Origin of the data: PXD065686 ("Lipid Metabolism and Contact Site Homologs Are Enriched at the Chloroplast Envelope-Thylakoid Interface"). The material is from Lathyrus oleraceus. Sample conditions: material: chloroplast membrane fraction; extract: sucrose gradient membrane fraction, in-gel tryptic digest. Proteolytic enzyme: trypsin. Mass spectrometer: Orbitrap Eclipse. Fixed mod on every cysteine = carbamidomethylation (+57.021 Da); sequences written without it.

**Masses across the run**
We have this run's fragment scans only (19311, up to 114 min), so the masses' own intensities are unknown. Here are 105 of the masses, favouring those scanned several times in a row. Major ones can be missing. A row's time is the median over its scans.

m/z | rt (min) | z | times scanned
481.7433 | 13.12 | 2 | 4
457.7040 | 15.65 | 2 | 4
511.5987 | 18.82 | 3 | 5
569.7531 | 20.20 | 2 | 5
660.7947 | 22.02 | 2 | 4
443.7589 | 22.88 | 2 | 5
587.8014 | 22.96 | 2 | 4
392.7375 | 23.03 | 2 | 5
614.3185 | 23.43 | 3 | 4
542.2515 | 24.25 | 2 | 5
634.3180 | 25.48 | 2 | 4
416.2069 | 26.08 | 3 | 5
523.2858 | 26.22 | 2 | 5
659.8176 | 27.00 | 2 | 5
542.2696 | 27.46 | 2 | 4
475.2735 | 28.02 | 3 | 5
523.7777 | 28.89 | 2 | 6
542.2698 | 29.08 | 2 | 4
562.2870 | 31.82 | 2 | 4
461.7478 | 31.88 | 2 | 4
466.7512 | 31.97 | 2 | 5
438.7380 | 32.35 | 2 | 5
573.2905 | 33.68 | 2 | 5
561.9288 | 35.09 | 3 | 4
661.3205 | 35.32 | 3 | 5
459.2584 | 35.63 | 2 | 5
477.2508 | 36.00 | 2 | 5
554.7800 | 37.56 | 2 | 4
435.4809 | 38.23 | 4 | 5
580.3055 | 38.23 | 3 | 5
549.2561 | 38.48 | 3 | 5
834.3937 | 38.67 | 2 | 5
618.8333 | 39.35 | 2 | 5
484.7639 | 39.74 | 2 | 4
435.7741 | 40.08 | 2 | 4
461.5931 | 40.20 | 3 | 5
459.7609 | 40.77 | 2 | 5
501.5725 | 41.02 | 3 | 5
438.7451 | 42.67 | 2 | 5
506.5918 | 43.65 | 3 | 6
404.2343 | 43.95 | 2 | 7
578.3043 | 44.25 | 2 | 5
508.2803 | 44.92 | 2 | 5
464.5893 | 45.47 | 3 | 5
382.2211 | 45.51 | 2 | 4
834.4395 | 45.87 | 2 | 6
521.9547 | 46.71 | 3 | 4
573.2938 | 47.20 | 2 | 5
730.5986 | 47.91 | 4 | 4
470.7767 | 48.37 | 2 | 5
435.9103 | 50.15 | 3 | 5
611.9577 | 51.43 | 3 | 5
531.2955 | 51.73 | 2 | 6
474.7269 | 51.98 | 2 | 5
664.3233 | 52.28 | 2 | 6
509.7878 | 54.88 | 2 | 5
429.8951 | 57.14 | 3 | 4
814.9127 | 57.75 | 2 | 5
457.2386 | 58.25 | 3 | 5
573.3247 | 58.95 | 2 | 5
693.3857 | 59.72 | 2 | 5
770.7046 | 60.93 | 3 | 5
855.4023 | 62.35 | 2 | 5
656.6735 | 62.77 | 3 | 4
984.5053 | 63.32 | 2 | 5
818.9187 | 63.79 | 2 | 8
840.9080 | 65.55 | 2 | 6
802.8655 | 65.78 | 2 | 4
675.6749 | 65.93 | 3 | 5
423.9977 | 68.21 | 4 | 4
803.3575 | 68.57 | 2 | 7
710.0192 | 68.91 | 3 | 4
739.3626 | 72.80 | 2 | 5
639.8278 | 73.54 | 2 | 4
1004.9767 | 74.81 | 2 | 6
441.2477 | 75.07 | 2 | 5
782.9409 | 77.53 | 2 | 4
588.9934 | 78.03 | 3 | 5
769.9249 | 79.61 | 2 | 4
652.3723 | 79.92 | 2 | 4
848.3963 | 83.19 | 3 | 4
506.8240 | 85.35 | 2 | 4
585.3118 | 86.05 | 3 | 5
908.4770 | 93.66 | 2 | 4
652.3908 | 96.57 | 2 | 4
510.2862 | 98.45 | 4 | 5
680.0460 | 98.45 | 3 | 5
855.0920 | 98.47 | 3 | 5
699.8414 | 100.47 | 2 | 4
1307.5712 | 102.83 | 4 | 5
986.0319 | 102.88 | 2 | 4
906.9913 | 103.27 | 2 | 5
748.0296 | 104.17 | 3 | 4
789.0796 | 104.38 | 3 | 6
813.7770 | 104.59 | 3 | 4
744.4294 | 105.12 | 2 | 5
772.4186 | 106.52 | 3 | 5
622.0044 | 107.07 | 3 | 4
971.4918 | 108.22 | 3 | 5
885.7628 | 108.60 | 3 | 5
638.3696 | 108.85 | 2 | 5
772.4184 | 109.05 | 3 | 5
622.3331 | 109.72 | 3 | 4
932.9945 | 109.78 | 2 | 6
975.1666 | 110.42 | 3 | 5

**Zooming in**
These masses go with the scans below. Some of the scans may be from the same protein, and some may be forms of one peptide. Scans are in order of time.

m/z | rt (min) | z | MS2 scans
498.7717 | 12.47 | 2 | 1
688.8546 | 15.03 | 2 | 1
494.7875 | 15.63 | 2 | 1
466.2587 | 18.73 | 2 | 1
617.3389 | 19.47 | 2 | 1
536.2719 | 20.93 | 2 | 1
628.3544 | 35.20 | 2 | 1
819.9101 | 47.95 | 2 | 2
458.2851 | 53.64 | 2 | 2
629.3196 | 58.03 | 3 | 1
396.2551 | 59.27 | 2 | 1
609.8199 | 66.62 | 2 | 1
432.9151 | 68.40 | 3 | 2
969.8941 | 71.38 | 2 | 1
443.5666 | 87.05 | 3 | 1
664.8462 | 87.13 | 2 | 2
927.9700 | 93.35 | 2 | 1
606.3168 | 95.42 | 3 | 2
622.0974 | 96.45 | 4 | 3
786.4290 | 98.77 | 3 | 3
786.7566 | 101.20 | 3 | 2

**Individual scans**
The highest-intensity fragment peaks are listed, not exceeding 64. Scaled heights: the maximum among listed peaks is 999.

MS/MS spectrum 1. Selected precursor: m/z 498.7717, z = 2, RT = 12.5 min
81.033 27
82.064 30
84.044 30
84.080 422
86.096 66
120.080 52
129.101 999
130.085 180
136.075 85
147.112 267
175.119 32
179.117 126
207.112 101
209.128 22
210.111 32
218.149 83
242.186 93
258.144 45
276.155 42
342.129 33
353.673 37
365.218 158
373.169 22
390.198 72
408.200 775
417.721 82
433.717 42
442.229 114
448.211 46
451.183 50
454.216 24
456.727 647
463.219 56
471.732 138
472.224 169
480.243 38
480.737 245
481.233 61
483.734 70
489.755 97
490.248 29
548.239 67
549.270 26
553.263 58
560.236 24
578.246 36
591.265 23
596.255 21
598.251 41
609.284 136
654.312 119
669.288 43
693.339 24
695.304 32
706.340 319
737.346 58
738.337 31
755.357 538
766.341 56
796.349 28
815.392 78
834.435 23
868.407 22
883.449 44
Call: LKTTYNEK, 0.99
From: Large ribosomal subunit protein uL5c (KIW84_033537, A0A9D4XXV9)
Matched peaks: 84.044 immonium E-H2O | 84.080 immonium K-NH3 | 86.096 immonium L/I | 129.101 y1-H2O | 130.085 y1-NH3 | 136.075 immonium Y | 147.112 y1 | 242.186 b2 | 258.144 y2-H2O | 276.155 y2 | 373.169 y3-NH3 | 390.198 y3 | 433.717 y7-NH3++ | 442.229 y7++ | 553.263 y4 | 654.312 y5 | 737.346 y6-H2O | 755.357 y6 | 883.449 y7

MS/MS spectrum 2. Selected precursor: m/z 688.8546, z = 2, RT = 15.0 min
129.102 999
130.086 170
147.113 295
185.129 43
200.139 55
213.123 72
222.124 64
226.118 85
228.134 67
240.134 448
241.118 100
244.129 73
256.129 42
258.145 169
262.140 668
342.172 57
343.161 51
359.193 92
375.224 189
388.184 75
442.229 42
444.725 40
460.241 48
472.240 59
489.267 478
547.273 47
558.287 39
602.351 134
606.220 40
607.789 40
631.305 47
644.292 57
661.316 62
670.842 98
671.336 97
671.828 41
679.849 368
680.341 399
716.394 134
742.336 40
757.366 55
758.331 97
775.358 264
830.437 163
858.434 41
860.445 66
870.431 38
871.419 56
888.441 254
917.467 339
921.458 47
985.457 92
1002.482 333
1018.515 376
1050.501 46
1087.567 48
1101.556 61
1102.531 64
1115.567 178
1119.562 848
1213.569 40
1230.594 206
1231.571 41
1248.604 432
Call: KETTSNNINIDK, 0.99
From: Protein TIC 214 (ycf1, A0A0F6NG81)
Matched peaks: 129.102 y1-H2O | 130.086 y1-NH3 | 147.113 y1 | 200.139 NI-CO internal | 228.134 NI internal | 240.134 b2-H2O | 241.118 b2-NH3 | 244.129 y2-H2O | 258.145 b2 | 262.140 y2 | 343.161 NID internal | 359.193 b3 | 375.224 y3 | 388.184 b7++ | 442.229 b4-H2O | 444.725 b8++ | 460.241 b4 | 472.240 y4-NH3 | 489.267 y4 | 547.273 b5 | 558.287 b10++ | 602.351 y5 | 644.292 b6-NH3 | 661.316 b6 | 679.849 p-H2O++ | 680.341 p-NH3++ | 716.394 y6 | 758.331 b7-NH3 | 775.358 b7 | 830.437 y7 | 860.445 a8 | 870.431 b8-H2O | 871.419 b8-NH3 | 888.441 b8 | 917.467 y8 | 985.457 b9-NH3 | 1002.482 b9 | 1018.515 y9 | 1087.567 a10 | 1101.556 y10-H2O | 1102.531 y10-NH3 | 1115.567 b10 | 1119.562 y10 | 1213.569 b11-NH3 | 1230.594 b11 | 1231.571 y11-NH3 | 1248.604 y11

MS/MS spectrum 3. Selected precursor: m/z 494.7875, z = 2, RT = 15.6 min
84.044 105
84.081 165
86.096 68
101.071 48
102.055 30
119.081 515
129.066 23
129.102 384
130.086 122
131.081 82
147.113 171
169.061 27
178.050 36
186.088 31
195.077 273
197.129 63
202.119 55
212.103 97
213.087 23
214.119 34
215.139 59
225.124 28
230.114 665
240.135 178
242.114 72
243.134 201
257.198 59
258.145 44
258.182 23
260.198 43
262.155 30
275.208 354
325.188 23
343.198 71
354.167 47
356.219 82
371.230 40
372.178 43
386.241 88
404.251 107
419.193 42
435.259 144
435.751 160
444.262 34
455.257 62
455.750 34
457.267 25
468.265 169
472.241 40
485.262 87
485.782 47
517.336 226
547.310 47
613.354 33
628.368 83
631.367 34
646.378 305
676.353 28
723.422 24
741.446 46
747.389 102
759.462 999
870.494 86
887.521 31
Call: TQLELEKK, 0.99
From: Protein TIC 214 (ycf1, A0A0F6NG81)
Matched peaks: 84.044 immonium E-H2O | 84.081 immonium K-NH3 | 86.096 immonium L/I | 101.071 immonium Q | 102.055 immonium E | 129.102 y1-H2O | 130.086 y1-NH3 | 147.113 y1 | 202.119 a2 | 212.103 b2-H2O | 213.087 b2-NH3 | 215.139 LE-CO internal | 225.124 LE-H2O internal | 230.114 b2 | 240.135 EK-H2O internal | 243.134 LE internal | 257.198 y2-H2O | 258.145 EK internal | 258.182 y2-NH3 | 275.208 y2 | 325.188 b3-H2O | 343.198 b3 | 354.167 ELE-H2O internal | 356.219 LEL internal | 371.230 y6-H2O++ | 372.178 ELE internal | 386.241 y3-H2O | 404.251 y3 | 435.259 y7-H2O++ | 435.751 y7-NH3++ | 444.262 y7++ | 472.241 b4 | 485.262 LELE internal | 485.782 p-H2O++ | 517.336 y4 | 628.368 y5-H2O | 646.378 y5 | 741.446 y6-H2O | 759.462 y6 | 870.494 y7-NH3 | 887.521 y7

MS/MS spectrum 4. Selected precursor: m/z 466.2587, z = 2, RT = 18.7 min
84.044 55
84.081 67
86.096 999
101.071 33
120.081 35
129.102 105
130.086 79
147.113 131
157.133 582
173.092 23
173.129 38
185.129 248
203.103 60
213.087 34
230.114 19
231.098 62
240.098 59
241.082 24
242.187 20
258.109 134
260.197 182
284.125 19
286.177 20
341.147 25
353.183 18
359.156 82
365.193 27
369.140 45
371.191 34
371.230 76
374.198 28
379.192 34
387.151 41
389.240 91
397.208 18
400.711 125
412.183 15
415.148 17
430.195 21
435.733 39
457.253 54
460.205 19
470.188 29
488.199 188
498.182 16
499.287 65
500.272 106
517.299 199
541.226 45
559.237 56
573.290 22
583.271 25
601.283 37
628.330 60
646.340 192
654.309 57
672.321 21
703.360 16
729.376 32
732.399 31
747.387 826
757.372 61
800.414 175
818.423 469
Call: LATEQELK, 0.99
From: Pyruvate dehydrogenase E1 component subunit alpha (KIW84_045578, A0A9D4XLG9)
Matched peaks: 84.044 immonium E-H2O | 84.081 immonium K-NH3 | 86.096 immonium L/I | 101.071 immonium Q | 129.102 y1-H2O | 130.086 y1-NH3 | 147.113 y1 | 157.133 a2 | 173.092 AT internal | 185.129 b2 | 203.103 TE-CO internal | 213.087 TE-H2O internal | 230.114 EQ-CO internal | 231.098 TE internal | 240.098 EQ-H2O internal | 242.187 y2-H2O | 258.109 EQ internal | 260.197 y2 | 286.177 b3 | 341.147 TEQ-H2O internal | 353.183 QEL-H2O internal | 359.156 TEQ internal | 365.193 y6-H2O++ | 369.140 EQE-H2O internal | 371.191 QEL internal | 371.230 y3-H2O | 374.198 y6++ | 387.151 EQE internal | 389.240 y3 | 397.208 b4-H2O | 400.711 y7-H2O++ | 430.195 ATEQ internal | 457.253 p-H2O++ | 488.199 TEQE internal | 499.287 y4-H2O | 500.272 y4-NH3 | 517.299 y4 | 628.330 y5-H2O | 646.340 y5 | 654.309 b6-H2O | 672.321 b6 | 729.376 y6-H2O | 747.387 y6 | 800.414 y7-H2O | 818.423 y7

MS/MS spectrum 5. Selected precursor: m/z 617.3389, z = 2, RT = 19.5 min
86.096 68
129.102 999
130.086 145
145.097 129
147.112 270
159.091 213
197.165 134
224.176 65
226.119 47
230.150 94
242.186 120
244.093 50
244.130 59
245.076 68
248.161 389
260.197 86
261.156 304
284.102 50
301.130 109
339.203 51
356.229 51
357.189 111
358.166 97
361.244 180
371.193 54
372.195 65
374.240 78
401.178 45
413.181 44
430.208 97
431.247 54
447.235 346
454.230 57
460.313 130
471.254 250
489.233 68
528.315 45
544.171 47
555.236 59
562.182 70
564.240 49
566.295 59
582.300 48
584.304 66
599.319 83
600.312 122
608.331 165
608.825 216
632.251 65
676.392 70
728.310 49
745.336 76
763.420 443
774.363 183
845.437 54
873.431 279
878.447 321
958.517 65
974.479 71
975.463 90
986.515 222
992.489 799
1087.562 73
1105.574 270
Call: KINN[+0.9840]SSEVLTK, 0.99
From: Protein TIC 214 (ycf1, A0A0F6NG81)
Matched peaks: 86.096 immonium L/I | 129.102 y1-H2O | 130.086 y1-NH3 | 147.112 y1 | 224.176 b2-H2O | 230.150 y2-H2O | 242.186 b2 | 248.161 y2 | 339.203 b3-NH3 | 356.229 b3 | 361.244 y3 | 454.230 b4-NH3 | 460.313 y4 | 471.254 b4 | 608.331 p-H2O++ | 608.825 p-NH3++ | 676.392 y6 | 763.420 y7 | 774.363 b7 | 845.437 a8 | 873.431 b8 | 878.447 y8 | 958.517 a9 | 974.479 y9-H2O | 975.463 y9-NH3 | 986.515 b9 | 992.489 y9 | 1087.562 b10 | 1105.574 y10

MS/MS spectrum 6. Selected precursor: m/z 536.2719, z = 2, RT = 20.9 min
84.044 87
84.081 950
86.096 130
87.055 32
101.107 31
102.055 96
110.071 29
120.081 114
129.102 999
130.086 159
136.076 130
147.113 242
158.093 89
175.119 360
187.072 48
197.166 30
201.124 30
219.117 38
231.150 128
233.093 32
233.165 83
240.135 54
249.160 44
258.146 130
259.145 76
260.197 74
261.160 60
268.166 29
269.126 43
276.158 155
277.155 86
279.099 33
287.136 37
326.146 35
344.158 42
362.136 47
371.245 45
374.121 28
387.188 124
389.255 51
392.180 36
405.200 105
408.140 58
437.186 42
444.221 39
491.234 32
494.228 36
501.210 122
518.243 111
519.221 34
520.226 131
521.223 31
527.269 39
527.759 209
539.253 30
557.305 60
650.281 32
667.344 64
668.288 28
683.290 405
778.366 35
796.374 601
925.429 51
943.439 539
Call: KFIYDEEK, 0.99
From: glyceraldehyde-3-phosphate dehydrogenase (NADP(+)) (phosphorylating) (KIW84_050286, A0A9D4WKT7)
Matched peaks: 84.044 immonium E-H2O | 84.081 immonium K-NH3 | 86.096 immonium L/I | 101.107 a1 | 102.055 immonium E | 120.081 immonium F | 129.102 y1-H2O | 130.086 y1-NH3 | 136.076 immonium Y | 147.113 y1 | 233.165 FI-CO internal | 249.160 IY-CO internal | 258.146 y2-H2O | 259.145 b2-NH3 | 261.160 FI internal | 276.158 y2 | 277.155 IY internal | 279.099 YD internal | 371.245 b3-H2O | 374.121 DEE internal | 387.188 y3-H2O | 389.255 b3 | 392.180 IYD internal | 405.200 y3 | 408.140 YDE internal | 520.226 y4 | 521.223 IYDE internal | 527.269 p-H2O++ | 527.759 p-NH3++ | 539.253 FIYD internal | 667.344 b5 | 683.290 y5 | 778.366 b6-H2O | 925.429 b7 | 943.439 y7

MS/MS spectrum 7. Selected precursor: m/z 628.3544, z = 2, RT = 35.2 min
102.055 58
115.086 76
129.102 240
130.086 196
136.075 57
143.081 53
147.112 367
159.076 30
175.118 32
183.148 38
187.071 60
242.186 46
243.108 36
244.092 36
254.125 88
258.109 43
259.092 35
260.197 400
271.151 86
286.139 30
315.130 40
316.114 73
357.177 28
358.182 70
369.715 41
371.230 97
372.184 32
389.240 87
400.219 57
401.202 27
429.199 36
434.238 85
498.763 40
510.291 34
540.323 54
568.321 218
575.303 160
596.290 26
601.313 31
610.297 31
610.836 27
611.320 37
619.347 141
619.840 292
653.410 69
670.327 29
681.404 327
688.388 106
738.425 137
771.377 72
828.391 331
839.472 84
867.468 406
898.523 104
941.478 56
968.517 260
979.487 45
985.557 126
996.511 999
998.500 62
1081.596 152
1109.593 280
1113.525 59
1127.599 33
Call: NRSPILGEELK, 0.99
From: Protein TIC 214 (ycf1, A0A0F6NG81)
Matched peaks: 102.055 immonium E | 129.102 y1-H2O | 130.086 y1-NH3 | 147.112 y1 | 159.076 GE-CO internal | 187.071 GE internal | 242.186 y2-H2O | 254.125 b2-NH3 | 259.092 EE internal | 260.197 y2 | 271.151 b2 | 316.114 GEE internal | 358.182 b3 | 369.715 b7++ | 371.230 y3-H2O | 389.240 y3 | 429.199 LGEE internal | 434.238 b8++ | 498.763 b9++ | 510.291 PILGE internal | 540.323 a5 | 568.321 b5 | 575.303 y5 | 619.347 p-H2O++ | 619.840 p-NH3++ | 653.410 a6 | 681.404 b6 | 688.388 y6 | 738.425 b7 | 839.472 a8 | 867.468 b8 | 898.523 y8 | 968.517 a9 | 979.487 b9-NH3 | 985.557 y9 | 996.511 b9 | 1081.596 a10 | 1109.593 b10

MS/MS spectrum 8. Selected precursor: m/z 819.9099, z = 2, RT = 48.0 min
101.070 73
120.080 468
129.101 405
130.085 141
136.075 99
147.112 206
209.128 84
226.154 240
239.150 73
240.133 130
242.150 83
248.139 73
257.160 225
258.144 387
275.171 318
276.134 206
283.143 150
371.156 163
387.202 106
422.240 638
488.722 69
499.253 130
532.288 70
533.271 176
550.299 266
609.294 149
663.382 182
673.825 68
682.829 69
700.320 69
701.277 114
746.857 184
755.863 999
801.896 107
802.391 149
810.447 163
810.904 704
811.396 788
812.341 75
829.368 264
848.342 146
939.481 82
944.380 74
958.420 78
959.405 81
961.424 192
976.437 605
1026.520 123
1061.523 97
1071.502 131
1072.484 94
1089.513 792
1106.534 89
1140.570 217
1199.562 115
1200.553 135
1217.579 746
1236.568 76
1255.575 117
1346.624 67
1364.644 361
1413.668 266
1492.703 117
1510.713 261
Call: KPGTDNSEFLQFQK, 0.99
From: Protein TIC 214 (ycf1, A0A0F6NG81)
Matched peaks: 101.070 immonium Q | 120.080 immonium F | 129.101 y1-H2O | 130.085 y1-NH3 | 147.112 y1 | 209.128 b2-NH3 | 226.154 b2 | 242.150 LQ internal | 248.139 QF-CO internal | 257.160 y2-H2O | 258.144 y2-NH3 | 275.171 y2 | 276.134 QF internal | 371.156 PGTD internal | 422.240 y3 | 488.722 b9++ | 499.253 b5 | 532.288 y4-H2O | 533.271 y4-NH3 | 550.299 y4 | 609.294 b11++ | 663.382 y5 | 673.825 b12-H2O++ | 682.829 b12++ | 700.320 b7 | 746.857 b13++ | 755.863 y13++ | 810.447 y6 | 810.904 p-H2O++ | 811.396 p-NH3++ | 812.341 b8-NH3 | 829.368 b8 | 939.481 y7 | 958.420 b9-H2O | 959.405 b9-NH3 | 976.437 b9 | 1026.520 y8 | 1061.523 a10 | 1071.502 b10-H2O | 1072.484 b10-NH3 | 1089.513 b10 | 1140.570 y9 | 1199.562 b11-H2O | 1200.553 b11-NH3 | 1217.579 b11 | 1346.624 b12-H2O | 1364.644 b12 | 1413.668 y12 | 1492.703 b13 | 1510.713 y13

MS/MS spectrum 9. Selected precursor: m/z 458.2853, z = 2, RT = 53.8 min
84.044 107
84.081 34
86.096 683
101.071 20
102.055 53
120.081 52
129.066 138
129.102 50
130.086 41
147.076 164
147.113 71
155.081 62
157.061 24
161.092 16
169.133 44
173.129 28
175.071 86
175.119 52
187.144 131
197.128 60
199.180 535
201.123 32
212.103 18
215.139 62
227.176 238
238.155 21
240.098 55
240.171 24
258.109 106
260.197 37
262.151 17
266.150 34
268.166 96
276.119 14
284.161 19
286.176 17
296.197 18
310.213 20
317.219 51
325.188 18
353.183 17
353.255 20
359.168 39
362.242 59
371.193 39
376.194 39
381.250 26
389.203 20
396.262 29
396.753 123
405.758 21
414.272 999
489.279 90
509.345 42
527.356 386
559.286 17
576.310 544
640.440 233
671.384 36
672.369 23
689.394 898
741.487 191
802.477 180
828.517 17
Call: ILISLNSR, 0.99
From: Protein TIC 214 (ycf1, A0A0F6NG81)
Matched peaks: 86.096 immonium L/I | 173.129 IS-CO internal | 175.119 y1 | 199.180 a2 | 201.123 IS internal | 227.176 b2 | 262.151 y2 | 359.168 y3-NH3 | 376.194 y3 | 489.279 y4 | 559.286 y5-NH3 | 576.310 y5 | 671.384 y6-H2O | 672.369 y6-NH3 | 689.394 y6 | 802.477 y7
Probable second peptide in the scan: SSTLIPGIK (2+), giving 147.113 y1 | 175.071 b2 | 260.197 y2 | 276.119 b3 | 317.219 y3 | 389.203 b4 | 414.272 y4 | 527.356 y5 | 640.440 y6 | 741.487 y7 | 828.517 y8

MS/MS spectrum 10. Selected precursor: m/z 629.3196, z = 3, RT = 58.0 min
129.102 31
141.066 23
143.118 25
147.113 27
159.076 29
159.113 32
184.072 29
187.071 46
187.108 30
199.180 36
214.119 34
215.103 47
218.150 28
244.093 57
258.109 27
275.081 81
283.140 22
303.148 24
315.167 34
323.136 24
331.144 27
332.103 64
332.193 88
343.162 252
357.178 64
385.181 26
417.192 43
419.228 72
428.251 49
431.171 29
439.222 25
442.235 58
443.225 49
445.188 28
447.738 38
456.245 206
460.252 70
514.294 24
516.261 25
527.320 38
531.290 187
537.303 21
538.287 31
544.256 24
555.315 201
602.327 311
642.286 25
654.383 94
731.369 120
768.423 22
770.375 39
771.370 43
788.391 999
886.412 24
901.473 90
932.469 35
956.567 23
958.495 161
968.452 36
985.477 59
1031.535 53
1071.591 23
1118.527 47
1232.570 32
Call: VDQIVVNCGIGEAAQNAK, 0.99
From: Large ribosomal subunit protein uL5c (KIW84_033537, A0A9D4XXV9)
Matched peaks: 129.102 y1-H2O | 147.113 y1 | 159.076 GE-CO internal | 187.071 GE internal | 187.108 a2 | 214.119 VN internal | 215.103 b2 | 218.150 y2 | 244.093 DQ internal | 258.109 GEA internal | 275.081 NC internal | 315.167 a3 | 331.144 CGI internal | 332.103 NCG internal | 332.193 y3 | 343.162 b3 | 357.178 DQI internal | 385.181 AAQN internal | 428.251 a4 | 431.171 VNCG internal | 439.222 b4-NH3 | 442.235 y9-H2O++ | 443.225 y4-NH3 | 445.188 NCGI internal | 456.245 b4 | 460.252 y4 | 527.320 a5 | 531.290 y5 | 537.303 b5-H2O | 538.287 b5-NH3 | 555.315 b5 | 602.327 y6 | 654.383 b6 | 731.369 y7 | 768.423 b7 | 770.375 y8-H2O | 771.370 y8-NH3 | 788.391 y8 | 901.473 y9 | 958.495 y10 | 968.452 b9-NH3 | 985.477 b9 | 1118.527 y11 | 1232.570 y12

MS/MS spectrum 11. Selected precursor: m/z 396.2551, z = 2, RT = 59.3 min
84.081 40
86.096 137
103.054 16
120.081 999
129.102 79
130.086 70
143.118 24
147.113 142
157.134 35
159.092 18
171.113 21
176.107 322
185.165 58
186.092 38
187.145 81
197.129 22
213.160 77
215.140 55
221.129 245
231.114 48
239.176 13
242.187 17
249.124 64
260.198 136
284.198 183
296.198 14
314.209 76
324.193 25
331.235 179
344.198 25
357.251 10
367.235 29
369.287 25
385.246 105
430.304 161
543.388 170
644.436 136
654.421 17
Call: FTIVAIK, 0.99
From: Protein TIC 214 (ycf1, A0A0F6NG81)
Matched peaks: 84.081 immonium K-NH3 | 86.096 immonium L/I | 120.081 immonium F | 129.102 y1-H2O | 130.086 y1-NH3 | 143.118 VA-CO internal | 147.113 y1 | 171.113 VA internal | 185.165 IV-CO internal | 187.145 TI-CO internal | 197.129 TI-H2O internal | 213.160 IV internal | 215.140 TI internal | 221.129 a2 | 231.114 b2-H2O | 242.187 y2-H2O | 249.124 b2 | 260.198 y2 | 284.198 IVA internal | 314.209 y3-NH3 | 331.235 y3 | 344.198 b3-H2O | 385.246 TIVA internal | 430.304 y4 | 543.388 y5 | 644.436 y6

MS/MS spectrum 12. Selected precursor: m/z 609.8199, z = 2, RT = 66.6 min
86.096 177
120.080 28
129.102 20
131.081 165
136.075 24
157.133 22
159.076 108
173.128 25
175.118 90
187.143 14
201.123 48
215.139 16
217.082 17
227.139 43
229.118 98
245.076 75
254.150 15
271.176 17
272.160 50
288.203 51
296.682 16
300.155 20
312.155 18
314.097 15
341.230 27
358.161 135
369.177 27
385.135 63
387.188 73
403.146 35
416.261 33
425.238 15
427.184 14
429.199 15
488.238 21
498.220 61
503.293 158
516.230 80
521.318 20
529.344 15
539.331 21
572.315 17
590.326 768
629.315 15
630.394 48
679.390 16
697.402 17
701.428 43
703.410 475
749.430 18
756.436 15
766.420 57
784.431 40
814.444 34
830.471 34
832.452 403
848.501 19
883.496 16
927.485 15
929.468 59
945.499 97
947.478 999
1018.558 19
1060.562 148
Call: SAIDEISSQLR, 0.99
From: glyceraldehyde-3-phosphate dehydrogenase (NADP(+)) (phosphorylating) (KIW84_050286, A0A9D4WKT7)
Matched peaks: 86.096 immonium L/I | 131.081 a2 | 159.076 b2 | 173.128 IS-CO internal | 175.118 y1 | 201.123 IS internal | 217.082 DE-CO internal | 229.118 ID internal | 245.076 DE internal | 254.150 b3-H2O | 271.176 y2-NH3 | 272.160 b3 | 288.203 y2 | 300.155 AID internal | 358.161 IDE internal | 369.177 b4-H2O | 387.188 b4 | 416.261 y3 | 429.199 AIDE internal | 488.238 a5 | 498.220 b5-H2O | 503.293 y4 | 516.230 b5 | 572.315 y5-H2O | 590.326 y5 | 629.315 b6 | 703.410 y6 | 814.444 y7-H2O | 832.452 y7 | 929.468 y8-H2O | 947.478 y8 | 1060.562 y9

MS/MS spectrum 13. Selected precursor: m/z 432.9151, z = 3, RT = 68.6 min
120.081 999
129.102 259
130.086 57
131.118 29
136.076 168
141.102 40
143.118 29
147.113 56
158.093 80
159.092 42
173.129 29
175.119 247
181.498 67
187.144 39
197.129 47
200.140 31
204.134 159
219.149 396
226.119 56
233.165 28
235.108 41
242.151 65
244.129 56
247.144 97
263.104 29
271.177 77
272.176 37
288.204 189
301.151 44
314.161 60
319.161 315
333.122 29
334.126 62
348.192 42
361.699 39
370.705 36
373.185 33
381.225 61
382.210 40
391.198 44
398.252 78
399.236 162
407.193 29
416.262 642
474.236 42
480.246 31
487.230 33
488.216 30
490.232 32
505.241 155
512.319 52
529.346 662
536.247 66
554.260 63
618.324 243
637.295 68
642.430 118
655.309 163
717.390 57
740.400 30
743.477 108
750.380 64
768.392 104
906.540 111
Call: FDKYTLLQLR, 0.99
From: Protein TIC 214 (ycf1, A0A0F6NG81)
Matched peaks: 120.081 immonium F | 136.076 immonium Y | 158.093 y1-NH3 | 175.119 y1 | 235.108 a2 | 242.151 LQ internal | 244.129 DK internal | 263.104 b2 | 271.177 y2-NH3 | 288.204 y2 | 373.185 b3-H2O | 391.198 b3 | 398.252 y3-H2O | 399.236 y3-NH3 | 407.193 DKY internal | 416.262 y3 | 512.319 y4-NH3 | 529.346 y4 | 536.247 b4-H2O | 554.260 b4 | 637.295 b5-H2O | 642.430 y5 | 655.309 b5 | 740.400 a6 | 743.477 y6 | 750.380 b6-H2O | 768.392 b6 | 906.540 y7

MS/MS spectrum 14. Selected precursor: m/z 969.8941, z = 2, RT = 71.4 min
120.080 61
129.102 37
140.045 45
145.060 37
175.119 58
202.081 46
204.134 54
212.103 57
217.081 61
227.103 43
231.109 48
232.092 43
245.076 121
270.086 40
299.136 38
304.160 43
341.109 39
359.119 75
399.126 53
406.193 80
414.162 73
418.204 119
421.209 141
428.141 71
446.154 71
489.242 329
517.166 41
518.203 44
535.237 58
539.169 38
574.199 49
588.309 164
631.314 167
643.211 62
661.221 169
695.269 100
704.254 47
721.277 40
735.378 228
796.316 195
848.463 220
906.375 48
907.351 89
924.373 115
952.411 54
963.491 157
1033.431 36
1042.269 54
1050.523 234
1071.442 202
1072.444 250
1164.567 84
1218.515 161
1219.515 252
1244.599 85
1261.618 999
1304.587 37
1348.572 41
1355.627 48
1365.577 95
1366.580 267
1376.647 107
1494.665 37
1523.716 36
Call: DENSQFFFQTCESDGK, 0.99
From: Protein TIC 214 (ycf1, A0A0F6NG81)
Matched peaks: 120.080 immonium F | 129.102 y1-H2O | 204.134 y2 | 217.081 a2 | 245.076 b2 | 341.109 b3-H2O | 359.119 b3 | 406.193 y4 | 428.141 b4-H2O | 446.154 b4 | 518.203 y5-NH3 | 535.237 y5 | 695.269 y6 | 704.254 b6-NH3 | 721.277 b6 | 796.316 y7 | 907.351 y8-NH3 | 924.373 y8 | 1071.442 y9 | 1072.444 y9 M+1 | 1218.515 y10 | 1365.577 y11

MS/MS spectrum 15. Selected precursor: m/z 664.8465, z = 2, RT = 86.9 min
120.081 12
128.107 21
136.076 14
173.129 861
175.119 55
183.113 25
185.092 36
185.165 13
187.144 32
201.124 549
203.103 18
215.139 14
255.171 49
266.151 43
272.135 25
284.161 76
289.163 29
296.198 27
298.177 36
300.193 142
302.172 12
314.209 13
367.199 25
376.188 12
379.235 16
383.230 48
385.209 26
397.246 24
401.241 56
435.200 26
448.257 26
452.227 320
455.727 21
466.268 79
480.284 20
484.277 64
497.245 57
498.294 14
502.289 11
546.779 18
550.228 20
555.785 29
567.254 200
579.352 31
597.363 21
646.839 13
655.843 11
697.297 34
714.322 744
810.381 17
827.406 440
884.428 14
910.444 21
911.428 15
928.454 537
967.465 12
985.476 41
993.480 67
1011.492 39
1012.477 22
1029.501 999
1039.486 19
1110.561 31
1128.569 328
Call: SLVTTLFDYNR, 0.99
From: Protein TIC 214 (ycf1, A0A0F6NG81)
Matched peaks: 120.081 immonium F | 136.076 immonium Y | 173.129 a2 | 175.119 y1 | 183.113 b2-H2O | 185.092 TT-H2O internal | 187.144 TL-CO internal | 201.124 b2 | 203.103 TT internal | 215.139 TL internal | 272.135 y2-NH3 | 284.161 VTT-H2O internal | 289.163 y2 | 296.198 LVT-H2O internal | 300.193 b3 | 302.172 VTT internal | 314.209 LVT internal | 376.188 LFD internal | 383.230 b4-H2O | 401.241 b4 | 435.200 y3-NH3 | 452.227 y3 | 455.727 y7-H2O++ | 484.277 b5-H2O | 502.289 b5 | 550.228 y4-NH3 | 555.785 y9-H2O++ | 567.254 y4 | 597.363 b6-H2O | 655.843 p-H2O++ | 697.297 y5-NH3 | 714.322 y5 | 810.381 y6-NH3 | 827.406 y6 | 910.444 y7-H2O | 911.428 y7-NH3 | 928.454 y7 | 1011.492 y8-H2O | 1012.477 y8-NH3 | 1029.501 y8 | 1110.561 y9-H2O | 1128.569 y9

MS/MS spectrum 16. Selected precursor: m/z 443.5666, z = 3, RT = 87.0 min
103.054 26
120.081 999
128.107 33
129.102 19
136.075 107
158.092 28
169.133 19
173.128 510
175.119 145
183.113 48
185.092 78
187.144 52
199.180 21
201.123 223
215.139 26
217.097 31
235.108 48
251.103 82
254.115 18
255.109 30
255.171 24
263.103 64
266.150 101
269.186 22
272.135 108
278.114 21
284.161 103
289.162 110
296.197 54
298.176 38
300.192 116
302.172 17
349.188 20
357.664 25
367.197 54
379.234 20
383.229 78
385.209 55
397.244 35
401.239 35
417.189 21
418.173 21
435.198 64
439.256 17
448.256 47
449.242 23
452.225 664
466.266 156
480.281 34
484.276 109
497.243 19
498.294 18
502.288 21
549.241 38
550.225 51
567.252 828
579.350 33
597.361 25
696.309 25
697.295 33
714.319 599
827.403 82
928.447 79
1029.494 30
Same neutral mass as scan 15, in a different charge state and at about the same time. Recurring here: that scan's y1, y2, y3, y4, y5, y6, y7 and y8.
Call: SLVTTLFDYNR, 0.99
From: Protein TIC 214 (ycf1, A0A0F6NG81)
Matched peaks: 120.081 immonium F | 136.075 immonium Y | 158.092 y1-NH3 | 173.128 a2 | 175.119 y1 | 183.113 b2-H2O | 187.144 TL-CO internal | 201.123 b2 | 215.139 TL internal | 235.108 FD-CO internal | 263.103 FD internal | 272.135 y2-NH3 | 278.114 YN internal | 284.161 VTT-H2O internal | 289.162 y2 | 300.192 b3 | 302.172 VTT internal | 357.664 y5++ | 383.229 b4-H2O | 401.239 b4 | 435.198 y3-NH3 | 452.225 y3 | 484.276 b5-H2O | 502.288 b5 | 549.241 y4-H2O | 550.225 y4-NH3 | 567.252 y4 | 597.361 b6-H2O | 696.309 y5-H2O | 697.295 y5-NH3 | 714.319 y5 | 827.403 y6 | 928.447 y7 | 1029.494 y8

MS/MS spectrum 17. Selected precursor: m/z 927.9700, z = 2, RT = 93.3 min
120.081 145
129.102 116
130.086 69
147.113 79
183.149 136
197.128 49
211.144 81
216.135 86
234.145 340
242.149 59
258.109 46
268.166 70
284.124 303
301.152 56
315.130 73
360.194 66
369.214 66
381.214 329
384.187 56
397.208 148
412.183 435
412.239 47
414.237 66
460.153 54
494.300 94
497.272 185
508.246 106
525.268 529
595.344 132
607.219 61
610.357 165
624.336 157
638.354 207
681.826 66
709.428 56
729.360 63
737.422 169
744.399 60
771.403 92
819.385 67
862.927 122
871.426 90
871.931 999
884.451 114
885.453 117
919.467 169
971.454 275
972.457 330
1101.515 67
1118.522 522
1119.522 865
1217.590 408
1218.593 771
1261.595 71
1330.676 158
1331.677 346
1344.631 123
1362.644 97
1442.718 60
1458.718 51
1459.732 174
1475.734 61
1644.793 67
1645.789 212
Call: LPGEQIVFSCETLFSK, 0.99
From: Protein TIC 214 (ycf1, A0A0F6NG81)
Matched peaks: 120.081 immonium F | 129.102 y1-H2O | 130.086 y1-NH3 | 147.113 y1 | 183.149 a2 | 211.144 b2 | 216.135 y2-H2O | 234.145 y2 | 242.149 QI internal | 258.109 EQ internal | 268.166 b3 | 284.124 PGE internal | 315.130 GEQ internal | 369.214 a4 | 381.214 y3 | 397.208 b4 | 412.183 PGEQ internal | 494.300 y4 | 497.272 a5 | 508.246 b5-NH3 | 525.268 b5 | 595.344 y5 | 610.357 a6 | 624.336 PGEQIV internal | 638.354 b6 | 709.428 a7 | 737.422 b7 | 871.426 y15++ | 919.467 p-NH3++ | 971.454 y8 | 972.457 y8 M+1 | 1118.522 y9 | 1217.590 y10 | 1330.676 y11 | 1344.631 b12-NH3 | 1458.718 y12 | 1644.793 y14

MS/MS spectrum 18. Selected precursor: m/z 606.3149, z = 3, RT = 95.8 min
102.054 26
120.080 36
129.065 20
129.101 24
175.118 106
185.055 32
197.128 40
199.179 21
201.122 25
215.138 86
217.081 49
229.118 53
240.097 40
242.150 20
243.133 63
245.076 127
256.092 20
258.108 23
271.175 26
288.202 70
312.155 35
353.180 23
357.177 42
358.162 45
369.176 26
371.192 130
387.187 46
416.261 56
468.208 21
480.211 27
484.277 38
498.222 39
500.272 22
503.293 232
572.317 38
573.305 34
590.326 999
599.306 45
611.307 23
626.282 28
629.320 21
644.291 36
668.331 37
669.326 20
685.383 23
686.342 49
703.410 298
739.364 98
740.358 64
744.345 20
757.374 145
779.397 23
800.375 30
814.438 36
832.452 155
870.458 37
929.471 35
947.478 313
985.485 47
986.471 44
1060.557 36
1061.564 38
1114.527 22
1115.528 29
Against scan 12, this peptide measures about 598.30 Da heavier. Shared peaks include that scan's y2, y3, y4, y5, y6, y7, y8 and y9. Moved by the same mass: scan 12's b2 to 757.374 (b7 here), b3 to 870.458 (b8 here), b4 to 985.485 (b9 here), b5 to 1114.527 (b10 here).
Call: IEQLN[+0.9840]SAIDEISSQLR, 0.99
From: glyceraldehyde-3-phosphate dehydrogenase (NADP(+)) (phosphorylating) (KIW84_050286, A0A9D4WKT7)
Matched peaks: 102.054 immonium E | 175.118 y1 | 201.122 IS internal | 215.138 a2 | 217.081 DE-CO internal | 229.118 LN[+0.9840] internal | 240.097 EQ-H2O internal | 242.150 QL internal | 243.133 b2 | 245.076 DE internal | 258.108 EQ internal | 271.175 y2-NH3 | 288.202 y2 | 353.180 b3-H2O | 357.177 QLN[+0.9840] internal | 358.162 IDE internal | 371.192 b3 | 387.187 LN[+0.9840]SA internal | 416.261 y3 | 484.277 b4 | 503.293 y4 | 572.317 y5-H2O | 573.305 y5-NH3 | 590.326 y5 | 599.306 b5 | 668.331 b6-H2O | 686.342 b6 | 703.410 y6 | 739.364 b7-H2O | 757.374 b7 | 779.397 y14-NH3++ | 814.438 y7-H2O | 832.452 y7 | 870.458 b8 | 929.471 y8-H2O | 947.478 y8 | 985.485 b9 | 1060.557 y9 | 1061.564 y9 M+1 | 1114.527 b10 | 1115.528 b10 M+1

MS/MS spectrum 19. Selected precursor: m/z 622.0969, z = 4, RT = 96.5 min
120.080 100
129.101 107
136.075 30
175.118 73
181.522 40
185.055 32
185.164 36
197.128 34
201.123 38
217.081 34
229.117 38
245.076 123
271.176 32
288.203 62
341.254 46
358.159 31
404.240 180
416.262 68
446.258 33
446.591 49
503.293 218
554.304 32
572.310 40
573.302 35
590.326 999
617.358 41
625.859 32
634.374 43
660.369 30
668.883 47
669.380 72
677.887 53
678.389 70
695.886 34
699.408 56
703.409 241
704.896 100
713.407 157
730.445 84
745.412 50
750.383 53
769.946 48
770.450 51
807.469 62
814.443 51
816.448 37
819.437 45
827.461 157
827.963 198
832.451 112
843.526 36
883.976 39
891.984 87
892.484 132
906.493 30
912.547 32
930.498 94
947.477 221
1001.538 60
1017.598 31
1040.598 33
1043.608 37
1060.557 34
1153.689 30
Compared with scan 12, this peptide measures about 1266.73 Da heavier. The peaks in common include scan 12's y2, y3, y4, y5, y6, y7, y8 and y9.
Call: KVLSNKIEQLNSAIDEISSQLR, 0.99
From: glyceraldehyde-3-phosphate dehydrogenase (NADP(+)) (phosphorylating) (KIW84_050286, A0A9D4WKT7)
Matched peaks: 175.118 y1 | 201.123 LS internal | 217.081 DE-CO internal | 229.117 ID internal | 245.076 DE internal | 271.176 y2-NH3 | 288.203 y2 | 341.254 b3 | 358.159 IDE internal | 416.262 y3 | 503.293 y4 | 572.310 y5-H2O | 573.302 y5-NH3 | 590.326 y5 | 625.859 b11-NH3++ | 634.374 b11++ | 668.883 b12-H2O++ | 669.380 b12-NH3++ | 677.887 b12++ | 678.389 b12++ M+1 | 703.409 y6 | 704.896 b13-NH3++ | 713.407 b13++ | 769.946 b14++ | 770.450 b14++ M+1 | 814.443 y7-H2O | 827.461 b15++ | 827.963 b15++ M+1 | 832.451 y7 | 891.984 b16++ | 892.484 b16++ M+1 | 912.547 b8 | 947.477 y8 | 1040.598 b9 | 1060.557 y9 | 1153.689 b10

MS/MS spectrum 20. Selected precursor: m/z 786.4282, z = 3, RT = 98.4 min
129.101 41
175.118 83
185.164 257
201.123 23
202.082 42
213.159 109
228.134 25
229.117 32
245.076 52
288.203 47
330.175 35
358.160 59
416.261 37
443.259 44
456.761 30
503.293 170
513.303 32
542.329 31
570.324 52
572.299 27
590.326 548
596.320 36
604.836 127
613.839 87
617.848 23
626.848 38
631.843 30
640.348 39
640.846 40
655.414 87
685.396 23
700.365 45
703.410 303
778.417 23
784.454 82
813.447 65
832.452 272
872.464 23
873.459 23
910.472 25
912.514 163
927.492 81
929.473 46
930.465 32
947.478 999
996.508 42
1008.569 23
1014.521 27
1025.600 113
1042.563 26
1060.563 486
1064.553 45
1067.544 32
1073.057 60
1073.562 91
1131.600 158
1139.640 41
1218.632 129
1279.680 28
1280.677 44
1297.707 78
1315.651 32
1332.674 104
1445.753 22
Against scan 19, this peptide measures about 128.10 Da lighter. The peaks in common include scan 19's y2, y3, y4, y5, y6, y7, y8 and y9. Moved by the same mass, divided by the ion's charge: that scan's b3 to 213.159 (b2 here), b8 to 784.454 (b7 here), b9 to 912.514 (b8 here), b10 to 1025.600 (b9 here), b11++ to 570.324 (b10++ here).
Call: VLSNKIEQLNSAIDEISSQLR, 0.99
From: glyceraldehyde-3-phosphate dehydrogenase (NADP(+)) (phosphorylating) (KIW84_050286, A0A9D4WKT7)
Matched peaks: 175.118 y1 | 185.164 a2 | 201.123 LS internal | 202.082 SN internal | 213.159 b2 | 228.134 LN internal | 229.117 ID internal | 245.076 DE internal | 288.203 y2 | 330.175 SNK internal | 358.160 IDE internal | 416.261 y3 | 443.259 LSNK internal | 456.761 b8++ | 503.293 y4 | 513.303 b9++ | 542.329 b5 | 570.324 b10++ | 590.326 y5 | 604.836 b11-H2O++ | 613.839 b11++ | 640.348 b12-H2O++ | 640.846 b12-NH3++ | 655.414 b6 | 685.396 y6-H2O | 703.410 y6 | 784.454 b7 | 832.452 y7 | 912.514 b8 | 929.473 y8-H2O | 947.478 y8 | 1008.569 b9-NH3 | 1025.600 b9 | 1060.563 y9 | 1064.553 y19-NH3++ | 1073.057 y19++ | 1073.562 y19++ M+1 | 1131.600 y10 | 1139.640 b10 | 1218.632 y11 | 1280.677 b12-NH3 | 1297.707 b12 | 1315.651 y12-NH3 | 1332.674 y12 | 1445.753 y13

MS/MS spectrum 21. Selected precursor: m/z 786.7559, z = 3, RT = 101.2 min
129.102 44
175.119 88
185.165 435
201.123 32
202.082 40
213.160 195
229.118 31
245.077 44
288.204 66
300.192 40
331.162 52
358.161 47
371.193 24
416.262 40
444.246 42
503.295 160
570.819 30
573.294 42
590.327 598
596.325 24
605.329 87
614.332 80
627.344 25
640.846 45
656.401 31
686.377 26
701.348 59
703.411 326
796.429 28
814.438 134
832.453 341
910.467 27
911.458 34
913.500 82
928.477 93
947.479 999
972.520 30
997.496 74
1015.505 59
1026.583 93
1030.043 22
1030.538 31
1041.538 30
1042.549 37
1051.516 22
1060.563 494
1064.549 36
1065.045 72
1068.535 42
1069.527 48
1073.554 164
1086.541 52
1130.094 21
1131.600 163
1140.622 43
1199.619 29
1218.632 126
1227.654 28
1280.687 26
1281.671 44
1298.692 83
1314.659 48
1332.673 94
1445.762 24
Against scan 20, the neutral mass is about 0.98 Da heavier. Recurring here: scan 20's y6, y7, y8, y9, y10, y11, y12 and y13. Moved by the same mass, divided by the ion's charge: scan 20's b6 to 656.401, b8 to 913.500, b9 to 1026.583, b10 to 1140.622, b10++ to 570.819.
Call: VLSN[+0.9840]KIEQLNSAIDEISSQLR, 0.98
From: glyceraldehyde-3-phosphate dehydrogenase (NADP(+)) (phosphorylating) (KIW84_050286, A0A9D4WKT7)
Matched peaks: 175.119 y1 | 185.165 a2 | 201.123 LS internal | 202.082 NS internal | 213.160 b2 | 229.118 ID internal | 245.077 DE internal | 288.204 y2 | 300.192 b3 | 331.162 SN[+0.9840]K internal | 358.161 IDE internal | 371.193 IEQ internal | 416.262 y3 | 444.246 LSN[+0.9840]K internal | 503.295 y4 | 570.819 b10++ | 573.294 y5-NH3 | 590.327 y5 | 605.329 b11-H2O++ | 614.332 b11++ | 640.846 b12-H2O++ | 656.401 b6 | 686.377 y6-NH3 | 703.411 y6 | 814.438 y7-H2O | 832.453 y7 | 913.500 b8 | 928.477 b17++ | 947.479 y8 | 972.520 y17++ | 1026.583 b9 | 1030.043 y18++ | 1030.538 y18++ M+1 | 1042.549 y9-H2O | 1060.563 y9 | 1064.549 y19-H2O++ | 1065.045 y19-NH3++ | 1073.554 y19++ | 1130.094 y20++ | 1131.600 y10 | 1140.622 b10 | 1218.632 y11 | 1227.654 b11 | 1280.687 b12-H2O | 1281.671 b12-NH3 | 1298.692 b12 | 1314.659 y12-H2O | 1332.673 y12 | 1445.762 y13

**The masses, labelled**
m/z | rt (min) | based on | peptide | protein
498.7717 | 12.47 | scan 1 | LKTTYNEK | Large ribosomal subunit protein uL5c (A0A9D4XXV9)
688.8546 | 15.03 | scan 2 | KETTSNNINIDK | ycf1
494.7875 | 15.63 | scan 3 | TQLELEKK | ycf1
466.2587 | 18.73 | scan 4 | LATEQELK | Pyruvate dehydrogenase E1 component subunit alpha (A0A9D4XLG9)
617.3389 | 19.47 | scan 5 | KINN[+0.9840]SSEVLTK | ycf1
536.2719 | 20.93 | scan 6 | KFIYDEEK | glyceraldehyde-3-phosphate dehydrogenase (NADP(+)) (phosphorylating) (A0A9D4WKT7)
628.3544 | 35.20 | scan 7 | NRSPILGEELK | ycf1
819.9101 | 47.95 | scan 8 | KPGTDNSEFLQFQK | ycf1
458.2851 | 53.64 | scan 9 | ILISLNSR | ycf1
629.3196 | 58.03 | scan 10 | VDQIVVNCGIGEAAQNAK | Large ribosomal subunit protein uL5c (A0A9D4XXV9)
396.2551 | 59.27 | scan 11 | FTIVAIK | ycf1
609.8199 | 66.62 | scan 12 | SAIDEISSQLR | glyceraldehyde-3-phosphate dehydrogenase (NADP(+)) (phosphorylating) (A0A9D4WKT7)
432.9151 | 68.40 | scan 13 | FDKYTLLQLR | ycf1
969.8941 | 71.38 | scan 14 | DENSQFFFQTCESDGK | ycf1
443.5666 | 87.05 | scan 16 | SLVTTLFDYNR | ycf1
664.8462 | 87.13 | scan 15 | SLVTTLFDYNR | ycf1
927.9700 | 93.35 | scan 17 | LPGEQIVFSCETLFSK | ycf1
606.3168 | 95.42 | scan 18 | IEQLN[+0.9840]SAIDEISSQLR | glyceraldehyde-3-phosphate dehydrogenase (NADP(+)) (phosphorylating) (A0A9D4WKT7)
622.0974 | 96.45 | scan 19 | KVLSNKIEQLNSAIDEISSQLR | glyceraldehyde-3-phosphate dehydrogenase (NADP(+)) (phosphorylating) (A0A9D4WKT7)
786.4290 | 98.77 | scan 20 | VLSNKIEQLNSAIDEISSQLR | glyceraldehyde-3-phosphate dehydrogenase (NADP(+)) (phosphorylating) (A0A9D4WKT7)
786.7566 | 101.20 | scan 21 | VLSN[+0.9840]KIEQLNSAIDEISSQLR | glyceraldehyde-3-phosphate dehydrogenase (NADP(+)) (phosphorylating) (A0A9D4WKT7)

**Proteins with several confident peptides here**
- Scans 1 and 10: 2 peptides of Large ribosomal subunit protein uL5c (KIW84_033537, A0A9D4XXV9). These scans cover residues 67-74 and 94-111 of its 272 residues.
- Scans 2, 3, 5, 7, 8, 9, 11, 13, 14, 15, 16 and 17: 11 peptides of Protein TIC 214 (ycf1, A0A0F6NG81). These scans cover residues 225-234, 301-312, 322-332, 351-366, 637-652, 739-752, 957-967, 1439-1446, 1530-1536, 1633-1640 and 1654-1664 of its 1720 residues.
- Scans 6, 12, 18, 19, 20 and 21: 5 peptides of glyceraldehyde-3-phosphate dehydrogenase (NADP(+)) (phosphorylating) (KIW84_050286, A0A9D4WKT7). These scans cover residues 110-117 and 124-145 of its 636 residues.